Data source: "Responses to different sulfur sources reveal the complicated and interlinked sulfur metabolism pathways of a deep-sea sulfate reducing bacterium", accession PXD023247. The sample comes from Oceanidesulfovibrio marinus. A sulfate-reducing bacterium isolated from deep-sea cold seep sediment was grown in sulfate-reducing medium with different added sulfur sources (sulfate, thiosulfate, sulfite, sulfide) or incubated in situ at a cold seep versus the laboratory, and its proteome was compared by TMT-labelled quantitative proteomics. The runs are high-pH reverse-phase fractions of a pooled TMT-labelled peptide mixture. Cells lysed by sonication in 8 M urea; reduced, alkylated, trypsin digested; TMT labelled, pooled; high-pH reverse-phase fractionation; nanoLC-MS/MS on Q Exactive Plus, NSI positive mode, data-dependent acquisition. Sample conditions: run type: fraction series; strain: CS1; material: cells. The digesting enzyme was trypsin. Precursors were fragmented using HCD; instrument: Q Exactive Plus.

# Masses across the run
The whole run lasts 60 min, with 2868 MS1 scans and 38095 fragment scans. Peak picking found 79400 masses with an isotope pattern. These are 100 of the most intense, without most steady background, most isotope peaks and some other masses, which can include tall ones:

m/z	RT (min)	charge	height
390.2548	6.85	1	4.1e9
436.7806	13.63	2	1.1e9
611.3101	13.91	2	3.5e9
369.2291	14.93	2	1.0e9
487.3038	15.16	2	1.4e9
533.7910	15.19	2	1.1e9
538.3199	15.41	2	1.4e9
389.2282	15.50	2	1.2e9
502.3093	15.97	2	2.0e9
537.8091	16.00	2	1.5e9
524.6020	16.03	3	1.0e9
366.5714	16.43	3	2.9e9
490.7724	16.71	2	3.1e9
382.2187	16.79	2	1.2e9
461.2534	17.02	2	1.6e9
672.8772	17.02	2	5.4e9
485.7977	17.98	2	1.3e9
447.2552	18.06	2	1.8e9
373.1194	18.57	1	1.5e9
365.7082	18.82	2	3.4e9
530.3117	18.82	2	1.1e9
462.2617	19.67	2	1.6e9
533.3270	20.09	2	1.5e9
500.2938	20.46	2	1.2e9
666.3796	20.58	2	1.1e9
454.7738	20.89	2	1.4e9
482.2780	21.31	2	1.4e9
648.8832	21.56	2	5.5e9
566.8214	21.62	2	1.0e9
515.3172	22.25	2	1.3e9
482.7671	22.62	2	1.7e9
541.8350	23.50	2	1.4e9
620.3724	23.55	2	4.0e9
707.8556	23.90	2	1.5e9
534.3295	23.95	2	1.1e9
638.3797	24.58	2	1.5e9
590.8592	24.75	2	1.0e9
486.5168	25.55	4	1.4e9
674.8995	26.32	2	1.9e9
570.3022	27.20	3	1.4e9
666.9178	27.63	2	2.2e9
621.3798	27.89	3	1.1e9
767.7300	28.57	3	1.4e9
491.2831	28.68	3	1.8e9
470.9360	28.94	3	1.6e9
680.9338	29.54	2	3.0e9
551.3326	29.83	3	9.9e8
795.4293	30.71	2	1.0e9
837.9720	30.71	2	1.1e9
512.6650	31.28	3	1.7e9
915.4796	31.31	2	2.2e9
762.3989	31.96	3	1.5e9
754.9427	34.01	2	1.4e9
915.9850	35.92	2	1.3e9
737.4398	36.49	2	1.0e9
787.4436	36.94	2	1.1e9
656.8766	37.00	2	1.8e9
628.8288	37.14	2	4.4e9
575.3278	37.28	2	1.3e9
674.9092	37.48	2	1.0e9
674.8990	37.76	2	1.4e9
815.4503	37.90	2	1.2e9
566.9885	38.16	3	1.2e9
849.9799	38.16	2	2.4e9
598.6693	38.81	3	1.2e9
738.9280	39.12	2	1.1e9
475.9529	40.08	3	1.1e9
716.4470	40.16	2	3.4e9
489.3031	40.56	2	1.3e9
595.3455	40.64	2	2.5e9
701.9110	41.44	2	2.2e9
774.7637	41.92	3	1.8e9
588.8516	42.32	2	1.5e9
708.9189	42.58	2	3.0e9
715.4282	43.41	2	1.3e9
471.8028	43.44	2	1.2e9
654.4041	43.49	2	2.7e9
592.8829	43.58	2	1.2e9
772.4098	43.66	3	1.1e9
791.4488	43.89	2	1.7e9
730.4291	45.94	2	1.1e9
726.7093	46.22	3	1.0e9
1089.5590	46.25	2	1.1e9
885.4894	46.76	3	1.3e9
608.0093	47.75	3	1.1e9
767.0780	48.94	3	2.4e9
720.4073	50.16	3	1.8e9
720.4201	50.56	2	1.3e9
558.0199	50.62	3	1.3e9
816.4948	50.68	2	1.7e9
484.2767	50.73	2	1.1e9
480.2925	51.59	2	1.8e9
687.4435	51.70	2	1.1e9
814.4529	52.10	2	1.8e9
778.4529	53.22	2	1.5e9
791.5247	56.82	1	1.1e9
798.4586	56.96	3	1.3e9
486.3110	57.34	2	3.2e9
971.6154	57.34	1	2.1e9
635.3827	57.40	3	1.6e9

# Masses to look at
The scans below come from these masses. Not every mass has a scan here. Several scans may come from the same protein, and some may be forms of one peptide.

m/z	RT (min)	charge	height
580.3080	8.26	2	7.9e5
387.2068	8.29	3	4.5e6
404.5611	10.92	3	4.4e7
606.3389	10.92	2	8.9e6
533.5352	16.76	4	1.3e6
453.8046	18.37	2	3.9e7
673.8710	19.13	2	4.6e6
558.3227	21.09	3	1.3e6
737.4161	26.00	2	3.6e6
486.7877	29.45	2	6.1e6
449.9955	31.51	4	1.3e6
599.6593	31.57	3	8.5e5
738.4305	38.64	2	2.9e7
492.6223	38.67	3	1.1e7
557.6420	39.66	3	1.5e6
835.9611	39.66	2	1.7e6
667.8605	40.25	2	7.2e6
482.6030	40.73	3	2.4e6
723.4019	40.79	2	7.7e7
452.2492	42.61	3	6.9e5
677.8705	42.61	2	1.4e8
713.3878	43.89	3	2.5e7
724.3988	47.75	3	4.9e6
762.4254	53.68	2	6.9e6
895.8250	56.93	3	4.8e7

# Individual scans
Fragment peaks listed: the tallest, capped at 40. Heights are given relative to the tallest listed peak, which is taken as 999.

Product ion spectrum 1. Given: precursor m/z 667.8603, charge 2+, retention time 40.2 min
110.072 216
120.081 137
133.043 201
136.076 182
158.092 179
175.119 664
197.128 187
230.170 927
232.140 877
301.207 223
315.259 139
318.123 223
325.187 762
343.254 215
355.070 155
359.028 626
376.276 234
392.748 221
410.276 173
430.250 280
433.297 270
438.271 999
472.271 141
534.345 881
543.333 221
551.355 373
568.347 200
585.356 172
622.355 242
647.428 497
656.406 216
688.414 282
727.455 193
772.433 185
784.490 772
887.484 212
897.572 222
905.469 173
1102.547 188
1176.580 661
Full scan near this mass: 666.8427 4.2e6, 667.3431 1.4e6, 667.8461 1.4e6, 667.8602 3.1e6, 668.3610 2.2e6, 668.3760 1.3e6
Likeliest peptide: [TMT6plex]-AELLAC[Carbamidomethyl]LC[Carbamidomethyl]R
Estimated confidence: 99%
Labelled peaks: 133.043 imm C(cam) | 158.092 y1-NH3+ | 175.119 y1+ | 230.170 intact tag | 301.207 b1+ | 318.123 y2-NH3+ | 430.250 b2+ | 543.333 b3+ | 727.455 b5+ | 887.484 b6+ | 905.469 y7+

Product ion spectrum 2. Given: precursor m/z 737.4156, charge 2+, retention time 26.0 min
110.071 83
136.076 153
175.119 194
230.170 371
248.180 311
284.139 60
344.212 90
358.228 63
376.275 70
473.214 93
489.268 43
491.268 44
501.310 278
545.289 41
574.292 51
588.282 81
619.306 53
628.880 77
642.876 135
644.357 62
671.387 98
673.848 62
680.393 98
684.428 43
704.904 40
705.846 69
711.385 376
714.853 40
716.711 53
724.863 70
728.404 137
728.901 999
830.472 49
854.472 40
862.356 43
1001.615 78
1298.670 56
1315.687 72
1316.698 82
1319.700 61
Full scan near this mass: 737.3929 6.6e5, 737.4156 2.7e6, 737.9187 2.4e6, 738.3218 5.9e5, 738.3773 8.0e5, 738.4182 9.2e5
Likeliest peptide: [TMT6plex]-NGGSVK[TMT6plex]PWGN
Estimated confidence: 99%
Labelled peaks: 230.170 intact tag | 284.139 int. PW | 344.212 b1+ | 473.214 y4+ | 501.310 b6++ | 545.289 b4+ | 642.876 b8++ | 644.357 b5+ | 671.387 b9++ | 728.404 p-H2O++ | 728.901 p-NH3++ | 830.472 y5+ | 1001.615 b6+

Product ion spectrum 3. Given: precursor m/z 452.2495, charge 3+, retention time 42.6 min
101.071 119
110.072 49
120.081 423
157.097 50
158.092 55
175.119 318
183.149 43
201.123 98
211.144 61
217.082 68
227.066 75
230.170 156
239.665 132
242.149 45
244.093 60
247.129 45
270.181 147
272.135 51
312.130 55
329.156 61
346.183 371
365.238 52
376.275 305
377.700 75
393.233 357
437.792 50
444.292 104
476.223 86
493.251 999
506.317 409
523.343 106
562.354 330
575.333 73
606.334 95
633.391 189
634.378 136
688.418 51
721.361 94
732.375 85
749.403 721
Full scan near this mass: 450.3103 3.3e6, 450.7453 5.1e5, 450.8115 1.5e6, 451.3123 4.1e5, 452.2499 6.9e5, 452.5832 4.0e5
Likeliest peptide: [TMT6plex]-YIQDIFGNR
Estimated confidence: 99%
Labelled peaks: 101.071 imm Q | 120.081 imm F | 158.092 y1-NH3+ | 175.119 y1+ | 230.170 intact tag | 242.149 int. IQ | 244.093 int. QD | 247.129 y4++ | 272.135 y2-NH3+ | 329.156 y3-NH3+ | 346.183 y3+ | 365.238 a1+ | 393.233 b1+ | 476.223 y4-NH3+ | 493.251 y4+ | 506.317 b2+ | 606.334 y5+ | 634.378 b3+ | 721.361 y6+ | 732.375 b4-NH3+ | 749.403 b4+

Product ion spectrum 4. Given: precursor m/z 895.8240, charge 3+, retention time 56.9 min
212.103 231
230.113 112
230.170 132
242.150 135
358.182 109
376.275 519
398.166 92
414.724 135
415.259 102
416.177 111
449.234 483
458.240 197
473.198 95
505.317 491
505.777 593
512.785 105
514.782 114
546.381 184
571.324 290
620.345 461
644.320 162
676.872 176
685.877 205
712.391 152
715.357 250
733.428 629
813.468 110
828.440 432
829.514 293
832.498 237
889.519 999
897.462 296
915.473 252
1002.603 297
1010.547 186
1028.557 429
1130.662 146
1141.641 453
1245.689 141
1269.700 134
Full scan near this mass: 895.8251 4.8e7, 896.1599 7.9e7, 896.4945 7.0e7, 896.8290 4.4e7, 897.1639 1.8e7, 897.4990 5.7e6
Likeliest peptide: [TMT6plex]-INNEIQTILDEQTDPWGIK[TMT6plex]
Estimated confidence: 60%
Labelled peaks: 230.170 intact tag | 376.275 y1+ | 415.259 y5++ | 514.782 y7-NH3++ | 546.381 y3+ | 813.468 b5+ | 829.514 y5+ | 1028.557 y7-NH3+

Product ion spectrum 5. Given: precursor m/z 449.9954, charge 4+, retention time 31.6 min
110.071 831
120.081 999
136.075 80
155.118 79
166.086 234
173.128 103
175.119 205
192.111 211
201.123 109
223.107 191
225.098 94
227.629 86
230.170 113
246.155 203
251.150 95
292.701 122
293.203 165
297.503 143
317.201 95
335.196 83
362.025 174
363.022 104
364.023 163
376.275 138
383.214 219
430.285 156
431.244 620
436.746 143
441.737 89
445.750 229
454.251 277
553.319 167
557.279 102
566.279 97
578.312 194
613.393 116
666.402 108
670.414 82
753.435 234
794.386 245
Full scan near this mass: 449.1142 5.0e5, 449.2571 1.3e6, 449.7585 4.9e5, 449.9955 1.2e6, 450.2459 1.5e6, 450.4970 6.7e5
Likeliest peptide: [TMT6plex]-SNFTDLHSLVAHAR
Estimated confidence: 99%
Labelled peaks: 110.071 imm H | 120.081 imm F | 173.128 int. SL-CO | 175.119 y1+ | 192.111 y3++ | 201.123 int. SL | 225.098 int. HS | 227.629 y4++ | 230.170 intact tag | 246.155 y2+ | 251.150 int. LH | 297.503 y8+++ | 317.201 b1+ | 335.196 y9+++ | 383.214 y3+ | 431.244 b2+ | 436.746 y8-H2O++ | 445.750 y8++ | 454.251 y4+ | 553.319 y5+ | 557.279 b8-H2O++ | 566.279 b8++ | 578.312 b3+ | 666.402 y6+ | 753.435 y7+ | 794.386 b5+

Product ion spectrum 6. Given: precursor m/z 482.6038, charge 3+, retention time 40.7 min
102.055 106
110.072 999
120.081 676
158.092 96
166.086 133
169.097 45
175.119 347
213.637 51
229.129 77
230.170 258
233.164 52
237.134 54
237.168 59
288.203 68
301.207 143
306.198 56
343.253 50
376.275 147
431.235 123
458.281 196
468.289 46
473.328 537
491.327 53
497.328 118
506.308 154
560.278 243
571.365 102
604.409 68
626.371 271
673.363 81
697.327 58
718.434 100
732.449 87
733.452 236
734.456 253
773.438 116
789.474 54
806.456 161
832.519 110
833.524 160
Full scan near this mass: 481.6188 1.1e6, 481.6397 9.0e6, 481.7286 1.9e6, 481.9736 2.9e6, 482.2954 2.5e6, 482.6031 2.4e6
Likeliest peptide: [TMT6plex]-APVEFIENAAR
Estimated confidence: 99%
Labelled peaks: 102.055 imm E | 120.081 imm F | 158.092 y1-NH3+ | 175.119 y1+ | 229.129 y2-NH3+ | 230.170 intact tag | 301.207 b1+ | 431.235 y4+ | 497.328 b3+ | 560.278 y5+ | 626.371 b4+ | 673.363 y6+ | 773.438 b5+

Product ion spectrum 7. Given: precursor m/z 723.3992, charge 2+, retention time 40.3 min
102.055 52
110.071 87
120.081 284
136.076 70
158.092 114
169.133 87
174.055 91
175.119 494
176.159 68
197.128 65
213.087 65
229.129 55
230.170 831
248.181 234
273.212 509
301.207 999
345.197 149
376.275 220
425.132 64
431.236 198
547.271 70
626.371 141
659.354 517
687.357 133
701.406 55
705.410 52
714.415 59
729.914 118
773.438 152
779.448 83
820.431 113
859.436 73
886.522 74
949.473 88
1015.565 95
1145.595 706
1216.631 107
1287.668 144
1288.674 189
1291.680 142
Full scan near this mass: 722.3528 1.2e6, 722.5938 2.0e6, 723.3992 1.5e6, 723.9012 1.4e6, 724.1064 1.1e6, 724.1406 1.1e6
Same neutral mass as scan 6, in a different charge state and at about the same time. The peaks in common include scan 6's b1+, b4+, b5+, y1+ and y4+.
Likeliest peptide: [TMT6plex]-APVEFIENAAR
Estimated confidence: 99%
Labelled peaks: 102.055 imm E | 120.081 imm F | 158.092 y1-NH3+ | 169.133 int. PV-CO | 175.119 y1+ | 197.128 int. PV | 229.129 y2-NH3+ | 230.170 intact tag | 273.212 a1+ | 301.207 b1+ | 431.236 y4+ | 626.371 b4+ | 773.438 b5+ | 820.431 y7+ | 886.522 b6+ | 949.473 y8+ | 1015.565 b7+ | 1145.595 y10+

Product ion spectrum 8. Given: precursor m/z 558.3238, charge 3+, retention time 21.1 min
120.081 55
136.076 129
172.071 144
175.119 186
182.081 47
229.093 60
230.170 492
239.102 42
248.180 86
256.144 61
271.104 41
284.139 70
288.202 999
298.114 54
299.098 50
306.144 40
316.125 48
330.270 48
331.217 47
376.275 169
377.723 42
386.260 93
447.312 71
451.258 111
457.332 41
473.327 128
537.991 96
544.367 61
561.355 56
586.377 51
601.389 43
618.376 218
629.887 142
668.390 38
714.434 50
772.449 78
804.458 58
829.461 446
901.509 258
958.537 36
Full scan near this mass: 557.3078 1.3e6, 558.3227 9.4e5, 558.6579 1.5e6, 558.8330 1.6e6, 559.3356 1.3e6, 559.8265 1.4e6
Likeliest peptide: NGGSVK[TMT6plex]PWGNAK[TMT6plex]
Estimated confidence: 99%
Labelled peaks: 172.071 b2+ | 229.093 b3+ | 230.170 intact tag | 298.114 b4-H2O+ | 299.098 b4-NH3+ | 316.125 b4+ | 376.275 y1+ | 377.723 b6-H2O++ | 447.312 y2+ | 451.258 y6++ | 544.367 int. SVK[TMT6plex] | 561.355 y3+ | 601.389 int. GSVK[TMT6plex] | 618.376 y4+ | 629.887 y7++ | 772.449 b6+ | 804.458 y5+ | 901.509 y6+

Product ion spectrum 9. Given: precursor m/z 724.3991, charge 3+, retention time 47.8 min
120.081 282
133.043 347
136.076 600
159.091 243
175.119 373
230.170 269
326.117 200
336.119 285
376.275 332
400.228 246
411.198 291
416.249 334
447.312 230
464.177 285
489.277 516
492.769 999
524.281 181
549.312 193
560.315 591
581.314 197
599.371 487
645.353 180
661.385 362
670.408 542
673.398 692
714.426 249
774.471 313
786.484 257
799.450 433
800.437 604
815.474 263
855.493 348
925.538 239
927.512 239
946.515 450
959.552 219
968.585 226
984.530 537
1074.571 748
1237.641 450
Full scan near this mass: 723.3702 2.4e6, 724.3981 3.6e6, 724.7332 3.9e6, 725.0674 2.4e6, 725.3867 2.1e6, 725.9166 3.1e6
Likeliest peptide: [TMT6plex]-QLGAAEQGLGAC[Carbamidomethyl]ILASVQR
Estimated confidence: 99%
Labelled peaks: 133.043 imm C(cam) | 175.119 y1+ | 230.170 intact tag | 489.277 y4+ | 560.315 y5+ | 599.371 b4+ | 670.408 b5+ | 673.398 y6+ | 786.484 y7+ | 799.450 b6+ | 927.512 b7+ | 946.515 y8+ | 984.530 b8+ | 1074.571 y10+

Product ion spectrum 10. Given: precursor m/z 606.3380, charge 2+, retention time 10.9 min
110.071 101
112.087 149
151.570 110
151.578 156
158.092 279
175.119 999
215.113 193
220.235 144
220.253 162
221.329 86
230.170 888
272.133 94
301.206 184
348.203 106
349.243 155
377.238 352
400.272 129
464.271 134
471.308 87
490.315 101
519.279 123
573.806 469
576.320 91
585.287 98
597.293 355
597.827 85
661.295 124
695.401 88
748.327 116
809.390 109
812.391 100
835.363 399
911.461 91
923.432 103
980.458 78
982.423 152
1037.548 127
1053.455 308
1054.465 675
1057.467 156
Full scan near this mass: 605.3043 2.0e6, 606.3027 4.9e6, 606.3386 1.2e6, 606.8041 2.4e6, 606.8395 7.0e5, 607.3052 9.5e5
Likeliest peptide: [TMT6plex]-AVASHLNDR
Estimated confidence: 99%
Labelled peaks: 110.071 imm H | 112.087 imm R-NH3 | 158.092 y1-NH3+ | 175.119 y1+ | 230.170 intact tag | 272.133 y2-H2O+ | 301.206 b1+ | 348.203 b5++ | 400.272 b2+ | 471.308 b3+ | 519.279 b8++ | 597.827 p-NH3++ | 695.401 b5+ | 812.391 y7+ | 911.461 y8+ | 1037.548 b8+
Probably mixed in: [TMT6plex]-FSSSGGGGGGGR (2+), giving 661.295 y9+ | 748.327 y10+ | 809.390 b7+ | 835.363 y11+ | 923.432 b9+ | 980.458 b10+

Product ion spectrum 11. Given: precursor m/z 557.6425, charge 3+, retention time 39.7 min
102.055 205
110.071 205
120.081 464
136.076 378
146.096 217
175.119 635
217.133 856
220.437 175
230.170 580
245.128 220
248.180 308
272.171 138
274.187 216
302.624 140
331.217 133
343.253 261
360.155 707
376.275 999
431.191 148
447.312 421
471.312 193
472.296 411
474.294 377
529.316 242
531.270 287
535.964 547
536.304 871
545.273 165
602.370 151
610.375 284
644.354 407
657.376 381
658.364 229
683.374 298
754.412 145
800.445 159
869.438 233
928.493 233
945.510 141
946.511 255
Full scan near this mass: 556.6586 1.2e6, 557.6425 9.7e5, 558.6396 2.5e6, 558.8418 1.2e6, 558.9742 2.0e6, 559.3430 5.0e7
Likeliest peptide: [TMT6plex]-IQEGVN[Deamidated]GVIQMPR
Estimated confidence: 95%
Labelled peaks: 102.055 imm E | 175.119 y1+ | 230.170 intact tag | 272.171 y2+ | 343.253 b1+ | 471.312 b2+ | 531.270 y4+ | 644.354 y5+ | 657.376 b4+ | 800.445 y7+ | 928.493 b7+

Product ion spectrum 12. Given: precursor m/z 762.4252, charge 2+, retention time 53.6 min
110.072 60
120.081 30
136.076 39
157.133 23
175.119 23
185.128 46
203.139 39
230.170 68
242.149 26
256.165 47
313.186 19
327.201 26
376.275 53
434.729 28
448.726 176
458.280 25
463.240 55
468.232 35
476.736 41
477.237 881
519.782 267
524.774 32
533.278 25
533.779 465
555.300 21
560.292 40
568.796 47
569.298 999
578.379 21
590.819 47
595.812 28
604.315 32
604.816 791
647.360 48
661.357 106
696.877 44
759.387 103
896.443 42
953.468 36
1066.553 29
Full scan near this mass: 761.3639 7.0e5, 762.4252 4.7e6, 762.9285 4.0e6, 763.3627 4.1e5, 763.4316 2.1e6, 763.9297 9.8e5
Likeliest peptide: [TMT6plex]-VEWDHGIAALAL
Estimated confidence: 99%
Labelled peaks: 110.072 imm H | 185.128 y2-H2O+ | 203.139 y2+ | 230.170 intact tag | 242.149 int. GIA | 256.165 int. IAA | 313.186 int. GIAA | 327.201 int. AALA | 458.280 b2+ | 468.232 b6-H2O++ | 477.237 b6++ | 524.774 b7-H2O++ | 533.779 b7++ | 560.292 b8-H2O++ | 569.298 b8++ | 595.812 b9-H2O++ | 604.816 b9++ | 661.357 b10++ | 696.877 b11++ | 759.387 b4+ | 896.443 b5+ | 953.468 b6+ | 1066.553 b7+

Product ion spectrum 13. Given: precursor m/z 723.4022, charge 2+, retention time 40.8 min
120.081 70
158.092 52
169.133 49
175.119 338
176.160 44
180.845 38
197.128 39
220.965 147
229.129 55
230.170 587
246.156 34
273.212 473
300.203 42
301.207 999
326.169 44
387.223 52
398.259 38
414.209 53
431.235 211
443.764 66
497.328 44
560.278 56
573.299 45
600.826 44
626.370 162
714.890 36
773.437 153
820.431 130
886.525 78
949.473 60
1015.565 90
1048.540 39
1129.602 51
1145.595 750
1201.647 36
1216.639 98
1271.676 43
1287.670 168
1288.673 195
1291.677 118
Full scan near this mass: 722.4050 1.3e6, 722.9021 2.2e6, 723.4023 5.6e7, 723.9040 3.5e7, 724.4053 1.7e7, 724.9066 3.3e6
The same neutral mass as scan 6, in a different charge state and at about the same time. Recurring here: scan 6's b1+, b3+, b4+, b5+, y1+, y4+ and y5+.
Likeliest peptide: [TMT6plex]-APVEFIENAAR
Estimated confidence: 99%
Labelled peaks: 120.081 imm F | 158.092 y1-NH3+ | 169.133 int. PV-CO | 175.119 y1+ | 197.128 int. PV | 229.129 y2-NH3+ | 230.170 intact tag | 246.156 y2+ | 273.212 a1+ | 301.207 b1+ | 326.169 int. PVE | 398.259 b2+ | 414.209 y4-NH3+ | 431.235 y4+ | 497.328 b3+ | 560.278 y5+ | 573.299 y10++ | 626.370 b4+ | 714.890 p-NH3++ | 773.437 b5+ | 820.431 y7+ | 886.525 b6+ | 949.473 y8+ | 1015.565 b7+ | 1048.540 y9+ | 1129.602 b8+ | 1145.595 y10+ | 1271.676 b10+

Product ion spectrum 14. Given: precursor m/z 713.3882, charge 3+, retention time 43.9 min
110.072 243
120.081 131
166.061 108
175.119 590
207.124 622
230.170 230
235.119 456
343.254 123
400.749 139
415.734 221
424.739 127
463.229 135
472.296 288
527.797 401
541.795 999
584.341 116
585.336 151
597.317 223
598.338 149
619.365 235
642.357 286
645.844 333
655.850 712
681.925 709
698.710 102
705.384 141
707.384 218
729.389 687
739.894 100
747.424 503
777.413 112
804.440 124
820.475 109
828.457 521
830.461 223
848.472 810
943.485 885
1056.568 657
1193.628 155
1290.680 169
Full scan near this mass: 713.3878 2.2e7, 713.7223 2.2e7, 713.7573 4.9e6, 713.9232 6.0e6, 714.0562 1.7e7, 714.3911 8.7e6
Likeliest peptide: [TMT6plex]-LEFQTPHLDVSGPALER
Estimated confidence: 99%
Labelled peaks: 110.072 imm H | 120.081 imm F | 175.119 y1+ | 207.124 int. PH-CO | 230.170 intact tag | 235.119 int. PH | 343.254 b1+ | 463.229 int. PHLD | 472.296 b2+ | 541.795 b7++ | 585.336 y5+ | 597.317 y11++ | 598.338 b8++ | 619.365 b3+ | 642.357 y6+ | 645.844 y12++ | 655.850 b9++ | 705.384 b10++ | 707.384 p-H2O+++ | 729.389 y7+ | 739.894 b11-H2O++ | 747.424 b4+ | 777.413 b12++ | 820.475 a5+ | 828.457 y8+ | 830.461 b5-H2O+ | 848.472 b5+ | 943.485 y9+ | 1056.568 y10+ | 1193.628 y11+ | 1290.680 y12+

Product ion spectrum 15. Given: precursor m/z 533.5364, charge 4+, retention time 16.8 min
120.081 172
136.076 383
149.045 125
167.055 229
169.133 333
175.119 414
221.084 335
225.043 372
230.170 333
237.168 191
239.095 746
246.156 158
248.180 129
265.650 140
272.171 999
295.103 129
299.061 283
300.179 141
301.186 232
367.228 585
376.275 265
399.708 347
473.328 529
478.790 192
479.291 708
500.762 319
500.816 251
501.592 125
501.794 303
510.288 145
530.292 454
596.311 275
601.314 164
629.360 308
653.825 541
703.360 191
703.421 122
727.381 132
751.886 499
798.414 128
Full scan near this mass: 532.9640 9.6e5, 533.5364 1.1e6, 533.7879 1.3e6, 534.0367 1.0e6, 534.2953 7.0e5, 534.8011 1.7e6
Likeliest peptide: [TMT6plex]-HYVPVDGDK[TMT6plex]EASEAR
Estimated confidence: 99%
Labelled peaks: 136.076 imm Y | 175.119 y1+ | 230.170 intact tag | 246.156 y2+ | 265.650 b2++ | 367.228 b1+ | 501.592 y12+++ | 510.288 y7++ | 530.292 b2+ | 596.311 y9++ | 629.360 b3+ | 653.825 y10++ | 703.360 y11++ | 751.886 y12++

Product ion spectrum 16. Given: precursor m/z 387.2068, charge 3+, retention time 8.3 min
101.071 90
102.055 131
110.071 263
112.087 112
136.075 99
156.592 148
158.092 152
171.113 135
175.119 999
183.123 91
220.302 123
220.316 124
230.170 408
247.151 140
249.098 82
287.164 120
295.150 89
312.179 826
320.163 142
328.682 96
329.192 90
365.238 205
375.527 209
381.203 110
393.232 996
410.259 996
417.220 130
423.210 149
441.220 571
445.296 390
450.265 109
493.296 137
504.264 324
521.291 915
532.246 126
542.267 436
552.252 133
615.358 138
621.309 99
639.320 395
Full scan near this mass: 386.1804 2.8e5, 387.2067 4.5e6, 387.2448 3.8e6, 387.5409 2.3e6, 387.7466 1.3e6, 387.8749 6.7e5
Likeliest peptide: [TMT6plex]-YQPTEHR
Estimated confidence: 99%
Labelled peaks: 101.071 imm Q | 102.055 imm E | 110.071 imm H | 112.087 imm R-NH3 | 136.075 imm Y | 156.592 y2++ | 158.092 y1-NH3+ | 175.119 y1+ | 230.170 intact tag | 295.150 y2-NH3+ | 312.179 y2+ | 320.163 y5++ | 365.238 a1+ | 381.203 p-H2O+++ | 393.232 b1+ | 423.210 y3-H2O+ | 441.220 y3+ | 493.296 a2+ | 504.264 b2-NH3+ | 521.291 b2+ | 542.267 y4+ | 621.309 y5-H2O+ | 639.320 y5+

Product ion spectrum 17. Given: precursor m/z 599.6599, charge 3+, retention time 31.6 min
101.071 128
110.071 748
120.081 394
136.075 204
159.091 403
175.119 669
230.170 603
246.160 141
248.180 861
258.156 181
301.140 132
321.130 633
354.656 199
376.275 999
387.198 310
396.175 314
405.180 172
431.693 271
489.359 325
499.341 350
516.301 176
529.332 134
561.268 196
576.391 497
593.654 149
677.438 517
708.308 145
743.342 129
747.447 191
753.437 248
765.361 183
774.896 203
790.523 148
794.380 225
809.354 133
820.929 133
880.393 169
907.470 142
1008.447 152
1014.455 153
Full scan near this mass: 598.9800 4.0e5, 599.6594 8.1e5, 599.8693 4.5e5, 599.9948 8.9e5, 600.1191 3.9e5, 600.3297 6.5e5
The same neutral mass as scan 5, in a different charge state and at about the same time. Recurring here: that scan's b5+, y1+ and y7+.
Likeliest peptide: [TMT6plex]-SNFTDLHSLVAHAR
Estimated confidence: 90%
Labelled peaks: 110.071 imm H | 120.081 imm F | 175.119 y1+ | 230.170 intact tag | 593.654 p-H2O+++ | 753.437 y7+ | 794.380 b5+ | 907.470 b6+

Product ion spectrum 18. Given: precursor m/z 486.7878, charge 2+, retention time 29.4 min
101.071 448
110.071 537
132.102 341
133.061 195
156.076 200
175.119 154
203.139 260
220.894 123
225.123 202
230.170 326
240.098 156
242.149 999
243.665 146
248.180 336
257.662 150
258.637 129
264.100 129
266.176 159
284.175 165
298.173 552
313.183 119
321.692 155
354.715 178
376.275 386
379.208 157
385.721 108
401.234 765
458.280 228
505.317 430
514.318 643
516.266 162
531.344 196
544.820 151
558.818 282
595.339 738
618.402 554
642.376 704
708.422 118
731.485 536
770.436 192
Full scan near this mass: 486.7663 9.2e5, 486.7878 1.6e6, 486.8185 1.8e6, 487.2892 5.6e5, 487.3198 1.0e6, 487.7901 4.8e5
Likeliest peptide: [TMT6plex]-GNLQQAL
Estimated confidence: 98%
Labelled peaks: 101.071 imm Q | 132.102 y1+ | 203.139 y2+ | 230.170 intact tag | 401.234 b2+ | 514.318 b3+ | 642.376 b4+ | 770.436 b5+

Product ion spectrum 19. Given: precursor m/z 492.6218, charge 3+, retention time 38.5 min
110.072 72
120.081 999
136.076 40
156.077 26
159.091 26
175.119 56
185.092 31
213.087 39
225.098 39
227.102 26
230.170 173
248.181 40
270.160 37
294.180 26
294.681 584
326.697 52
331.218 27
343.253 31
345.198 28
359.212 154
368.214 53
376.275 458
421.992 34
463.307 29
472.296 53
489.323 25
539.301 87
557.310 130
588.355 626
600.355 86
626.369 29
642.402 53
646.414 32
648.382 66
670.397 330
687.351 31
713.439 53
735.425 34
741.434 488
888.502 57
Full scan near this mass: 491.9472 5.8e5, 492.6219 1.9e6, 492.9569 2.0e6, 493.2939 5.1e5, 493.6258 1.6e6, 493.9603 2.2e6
Likeliest peptide: [TMT6plex]-EPTLAFPDK[TMT6plex]
Estimated confidence: 99%
Labelled peaks: 120.081 imm F | 185.092 int. PD-CO | 213.087 int. PD | 230.170 intact tag | 294.681 y3++ | 331.218 a1+ | 359.212 b1+ | 368.214 y4++ | 376.275 y1+ | 539.301 b3-H2O+ | 557.310 b3+ | 588.355 y3+ | 642.402 a4+ | 670.397 b4+ | 713.439 a5+ | 735.425 y4+ | 741.434 b5+ | 888.502 b6+

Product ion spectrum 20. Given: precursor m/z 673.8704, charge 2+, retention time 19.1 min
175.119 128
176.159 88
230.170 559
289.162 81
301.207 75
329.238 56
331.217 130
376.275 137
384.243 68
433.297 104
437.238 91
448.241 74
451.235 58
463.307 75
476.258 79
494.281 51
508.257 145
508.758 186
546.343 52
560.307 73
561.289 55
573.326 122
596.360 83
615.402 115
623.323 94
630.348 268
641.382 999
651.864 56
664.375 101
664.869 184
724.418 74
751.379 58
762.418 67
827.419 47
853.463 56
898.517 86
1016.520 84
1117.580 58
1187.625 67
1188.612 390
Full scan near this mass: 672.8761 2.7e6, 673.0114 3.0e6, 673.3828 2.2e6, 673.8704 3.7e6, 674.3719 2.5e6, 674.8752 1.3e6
Likeliest peptide: [TMT6plex]-TYEQYGK[TMT6plex]
Estimated confidence: 99%
Labelled peaks: 230.170 intact tag | 331.217 b1+ | 376.275 y1+ | 433.297 y2+ | 494.281 b2+ | 596.360 y3+ | 623.323 b3+ | 664.869 p-H2O++ | 724.418 y4+ | 751.379 b4+ | 853.463 y5+ | 1016.520 y6+

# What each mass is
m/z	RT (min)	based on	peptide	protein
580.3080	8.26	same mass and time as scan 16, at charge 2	[TMT6plex]-YQPTEHR	Nitroreductase (A0A6P1ZFG6)
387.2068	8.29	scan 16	[TMT6plex]-YQPTEHR	Nitroreductase (A0A6P1ZFG6)
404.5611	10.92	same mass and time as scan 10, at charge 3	[TMT6plex]-AVASHLNDR	purU
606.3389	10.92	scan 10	[TMT6plex]-AVASHLNDR	purU
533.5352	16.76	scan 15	[TMT6plex]-HYVPVDGDK[TMT6plex]EASEAR	purU
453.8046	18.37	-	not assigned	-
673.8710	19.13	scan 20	[TMT6plex]-TYEQYGK[TMT6plex]	STAS domain-containing protein (A0A6P1ZJ07)
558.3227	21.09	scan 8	NGGSVK[TMT6plex]PWGNAK[TMT6plex]	Acetyl-coenzyme A carboxylase carboxyl transferase subunits beta/alpha (A0A6P1ZHS4)
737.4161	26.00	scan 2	[TMT6plex]-NGGSVK[TMT6plex]PWGN	Acetyl-coenzyme A carboxylase carboxyl transferase subunits beta/alpha (A0A6P1ZHS4)
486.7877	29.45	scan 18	[TMT6plex]-GNLQQAL	Acetyl-coenzyme A carboxylase carboxyl transferase subunits beta/alpha (A0A6P1ZHS4)
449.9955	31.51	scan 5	[TMT6plex]-SNFTDLHSLVAHAR	Nitroreductase (A0A6P1ZFG6)
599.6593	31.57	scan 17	[TMT6plex]-SNFTDLHSLVAHAR	Nitroreductase (A0A6P1ZFG6)
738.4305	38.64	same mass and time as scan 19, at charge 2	[TMT6plex]-EPTLAFPDK[TMT6plex]	Acetyl-coenzyme A carboxylase carboxyl transferase subunits beta/alpha (A0A6P1ZHS4)
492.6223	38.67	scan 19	[TMT6plex]-EPTLAFPDK[TMT6plex]	Acetyl-coenzyme A carboxylase carboxyl transferase subunits beta/alpha (A0A6P1ZHS4)
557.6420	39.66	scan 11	[TMT6plex]-IQEGVN[Deamidated]GVIQMPR	Acetyl-coenzyme A carboxylase carboxyl transferase subunits beta/alpha (A0A6P1ZHS4)
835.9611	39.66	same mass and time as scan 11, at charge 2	[TMT6plex]-IQEGVN[Deamidated]GVIQMPR	Acetyl-coenzyme A carboxylase carboxyl transferase subunits beta/alpha (A0A6P1ZHS4)
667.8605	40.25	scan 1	[TMT6plex]-AELLAC[Carbamidomethyl]LC[Carbamidomethyl]R	STAS domain-containing protein (A0A6P1ZJ07)
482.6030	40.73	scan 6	[TMT6plex]-APVEFIENAAR	Acetyl-coenzyme A carboxylase carboxyl transferase subunits beta/alpha (A0A6P1ZHS4)
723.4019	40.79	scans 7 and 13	[TMT6plex]-APVEFIENAAR	Acetyl-coenzyme A carboxylase carboxyl transferase subunits beta/alpha (A0A6P1ZHS4)
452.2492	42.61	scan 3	[TMT6plex]-YIQDIFGNR	Acetyl-coenzyme A carboxylase carboxyl transferase subunits beta/alpha (A0A6P1ZHS4)
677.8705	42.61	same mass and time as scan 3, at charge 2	[TMT6plex]-YIQDIFGNR	Acetyl-coenzyme A carboxylase carboxyl transferase subunits beta/alpha (A0A6P1ZHS4)
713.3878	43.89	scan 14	[TMT6plex]-LEFQTPHLDVSGPALER	purU
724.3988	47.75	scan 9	[TMT6plex]-QLGAAEQGLGAC[Carbamidomethyl]ILASVQR	Nitroreductase (A0A6P1ZFG6)
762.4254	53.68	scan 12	[TMT6plex]-VEWDHGIAALAL	Nitroreductase (A0A6P1ZFG6)
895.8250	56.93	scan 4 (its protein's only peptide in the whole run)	[TMT6plex]-INNEIQTILDEQTDPWGIK[TMT6plex] (uncertain)	Slipin family protein (A0A6P1ZNI5), if the peptide is right (rests on one peptide)

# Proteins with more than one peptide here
- Scans 1 and 20: 2 peptides of STAS domain-containing protein (DQK91_11020, A0A6P1ZJ07). These scans cover residues 19-27 and 55-61 of its 91 residues.
- Scans 2, 3, 6, 7, 8, 11, 13, 18 and 19: 7 peptides of Acetyl-coenzyme A carboxylase carboxyl transferase subunits beta/alpha (DQK91_13290, A0A6P1ZHS4). These scans cover residues 16-24, 43-51, 151-162, 263-273, 637-649 and 738-744 of its 755 residues.
- Scans 5, 9, 12, 16 and 17: 4 peptides of Nitroreductase (DQK91_11950, A0A6P1ZFG6). These scans cover residues 2-15, 102-132 and 196-202 of its 202 residues.
- Scans 10, 14 and 15: 3 peptides of Formyltetrahydrofolate deformylase (purU, A0A6P1ZM78). These scans cover residues 53-69, 143-157 and 266-274 of its 285 residues.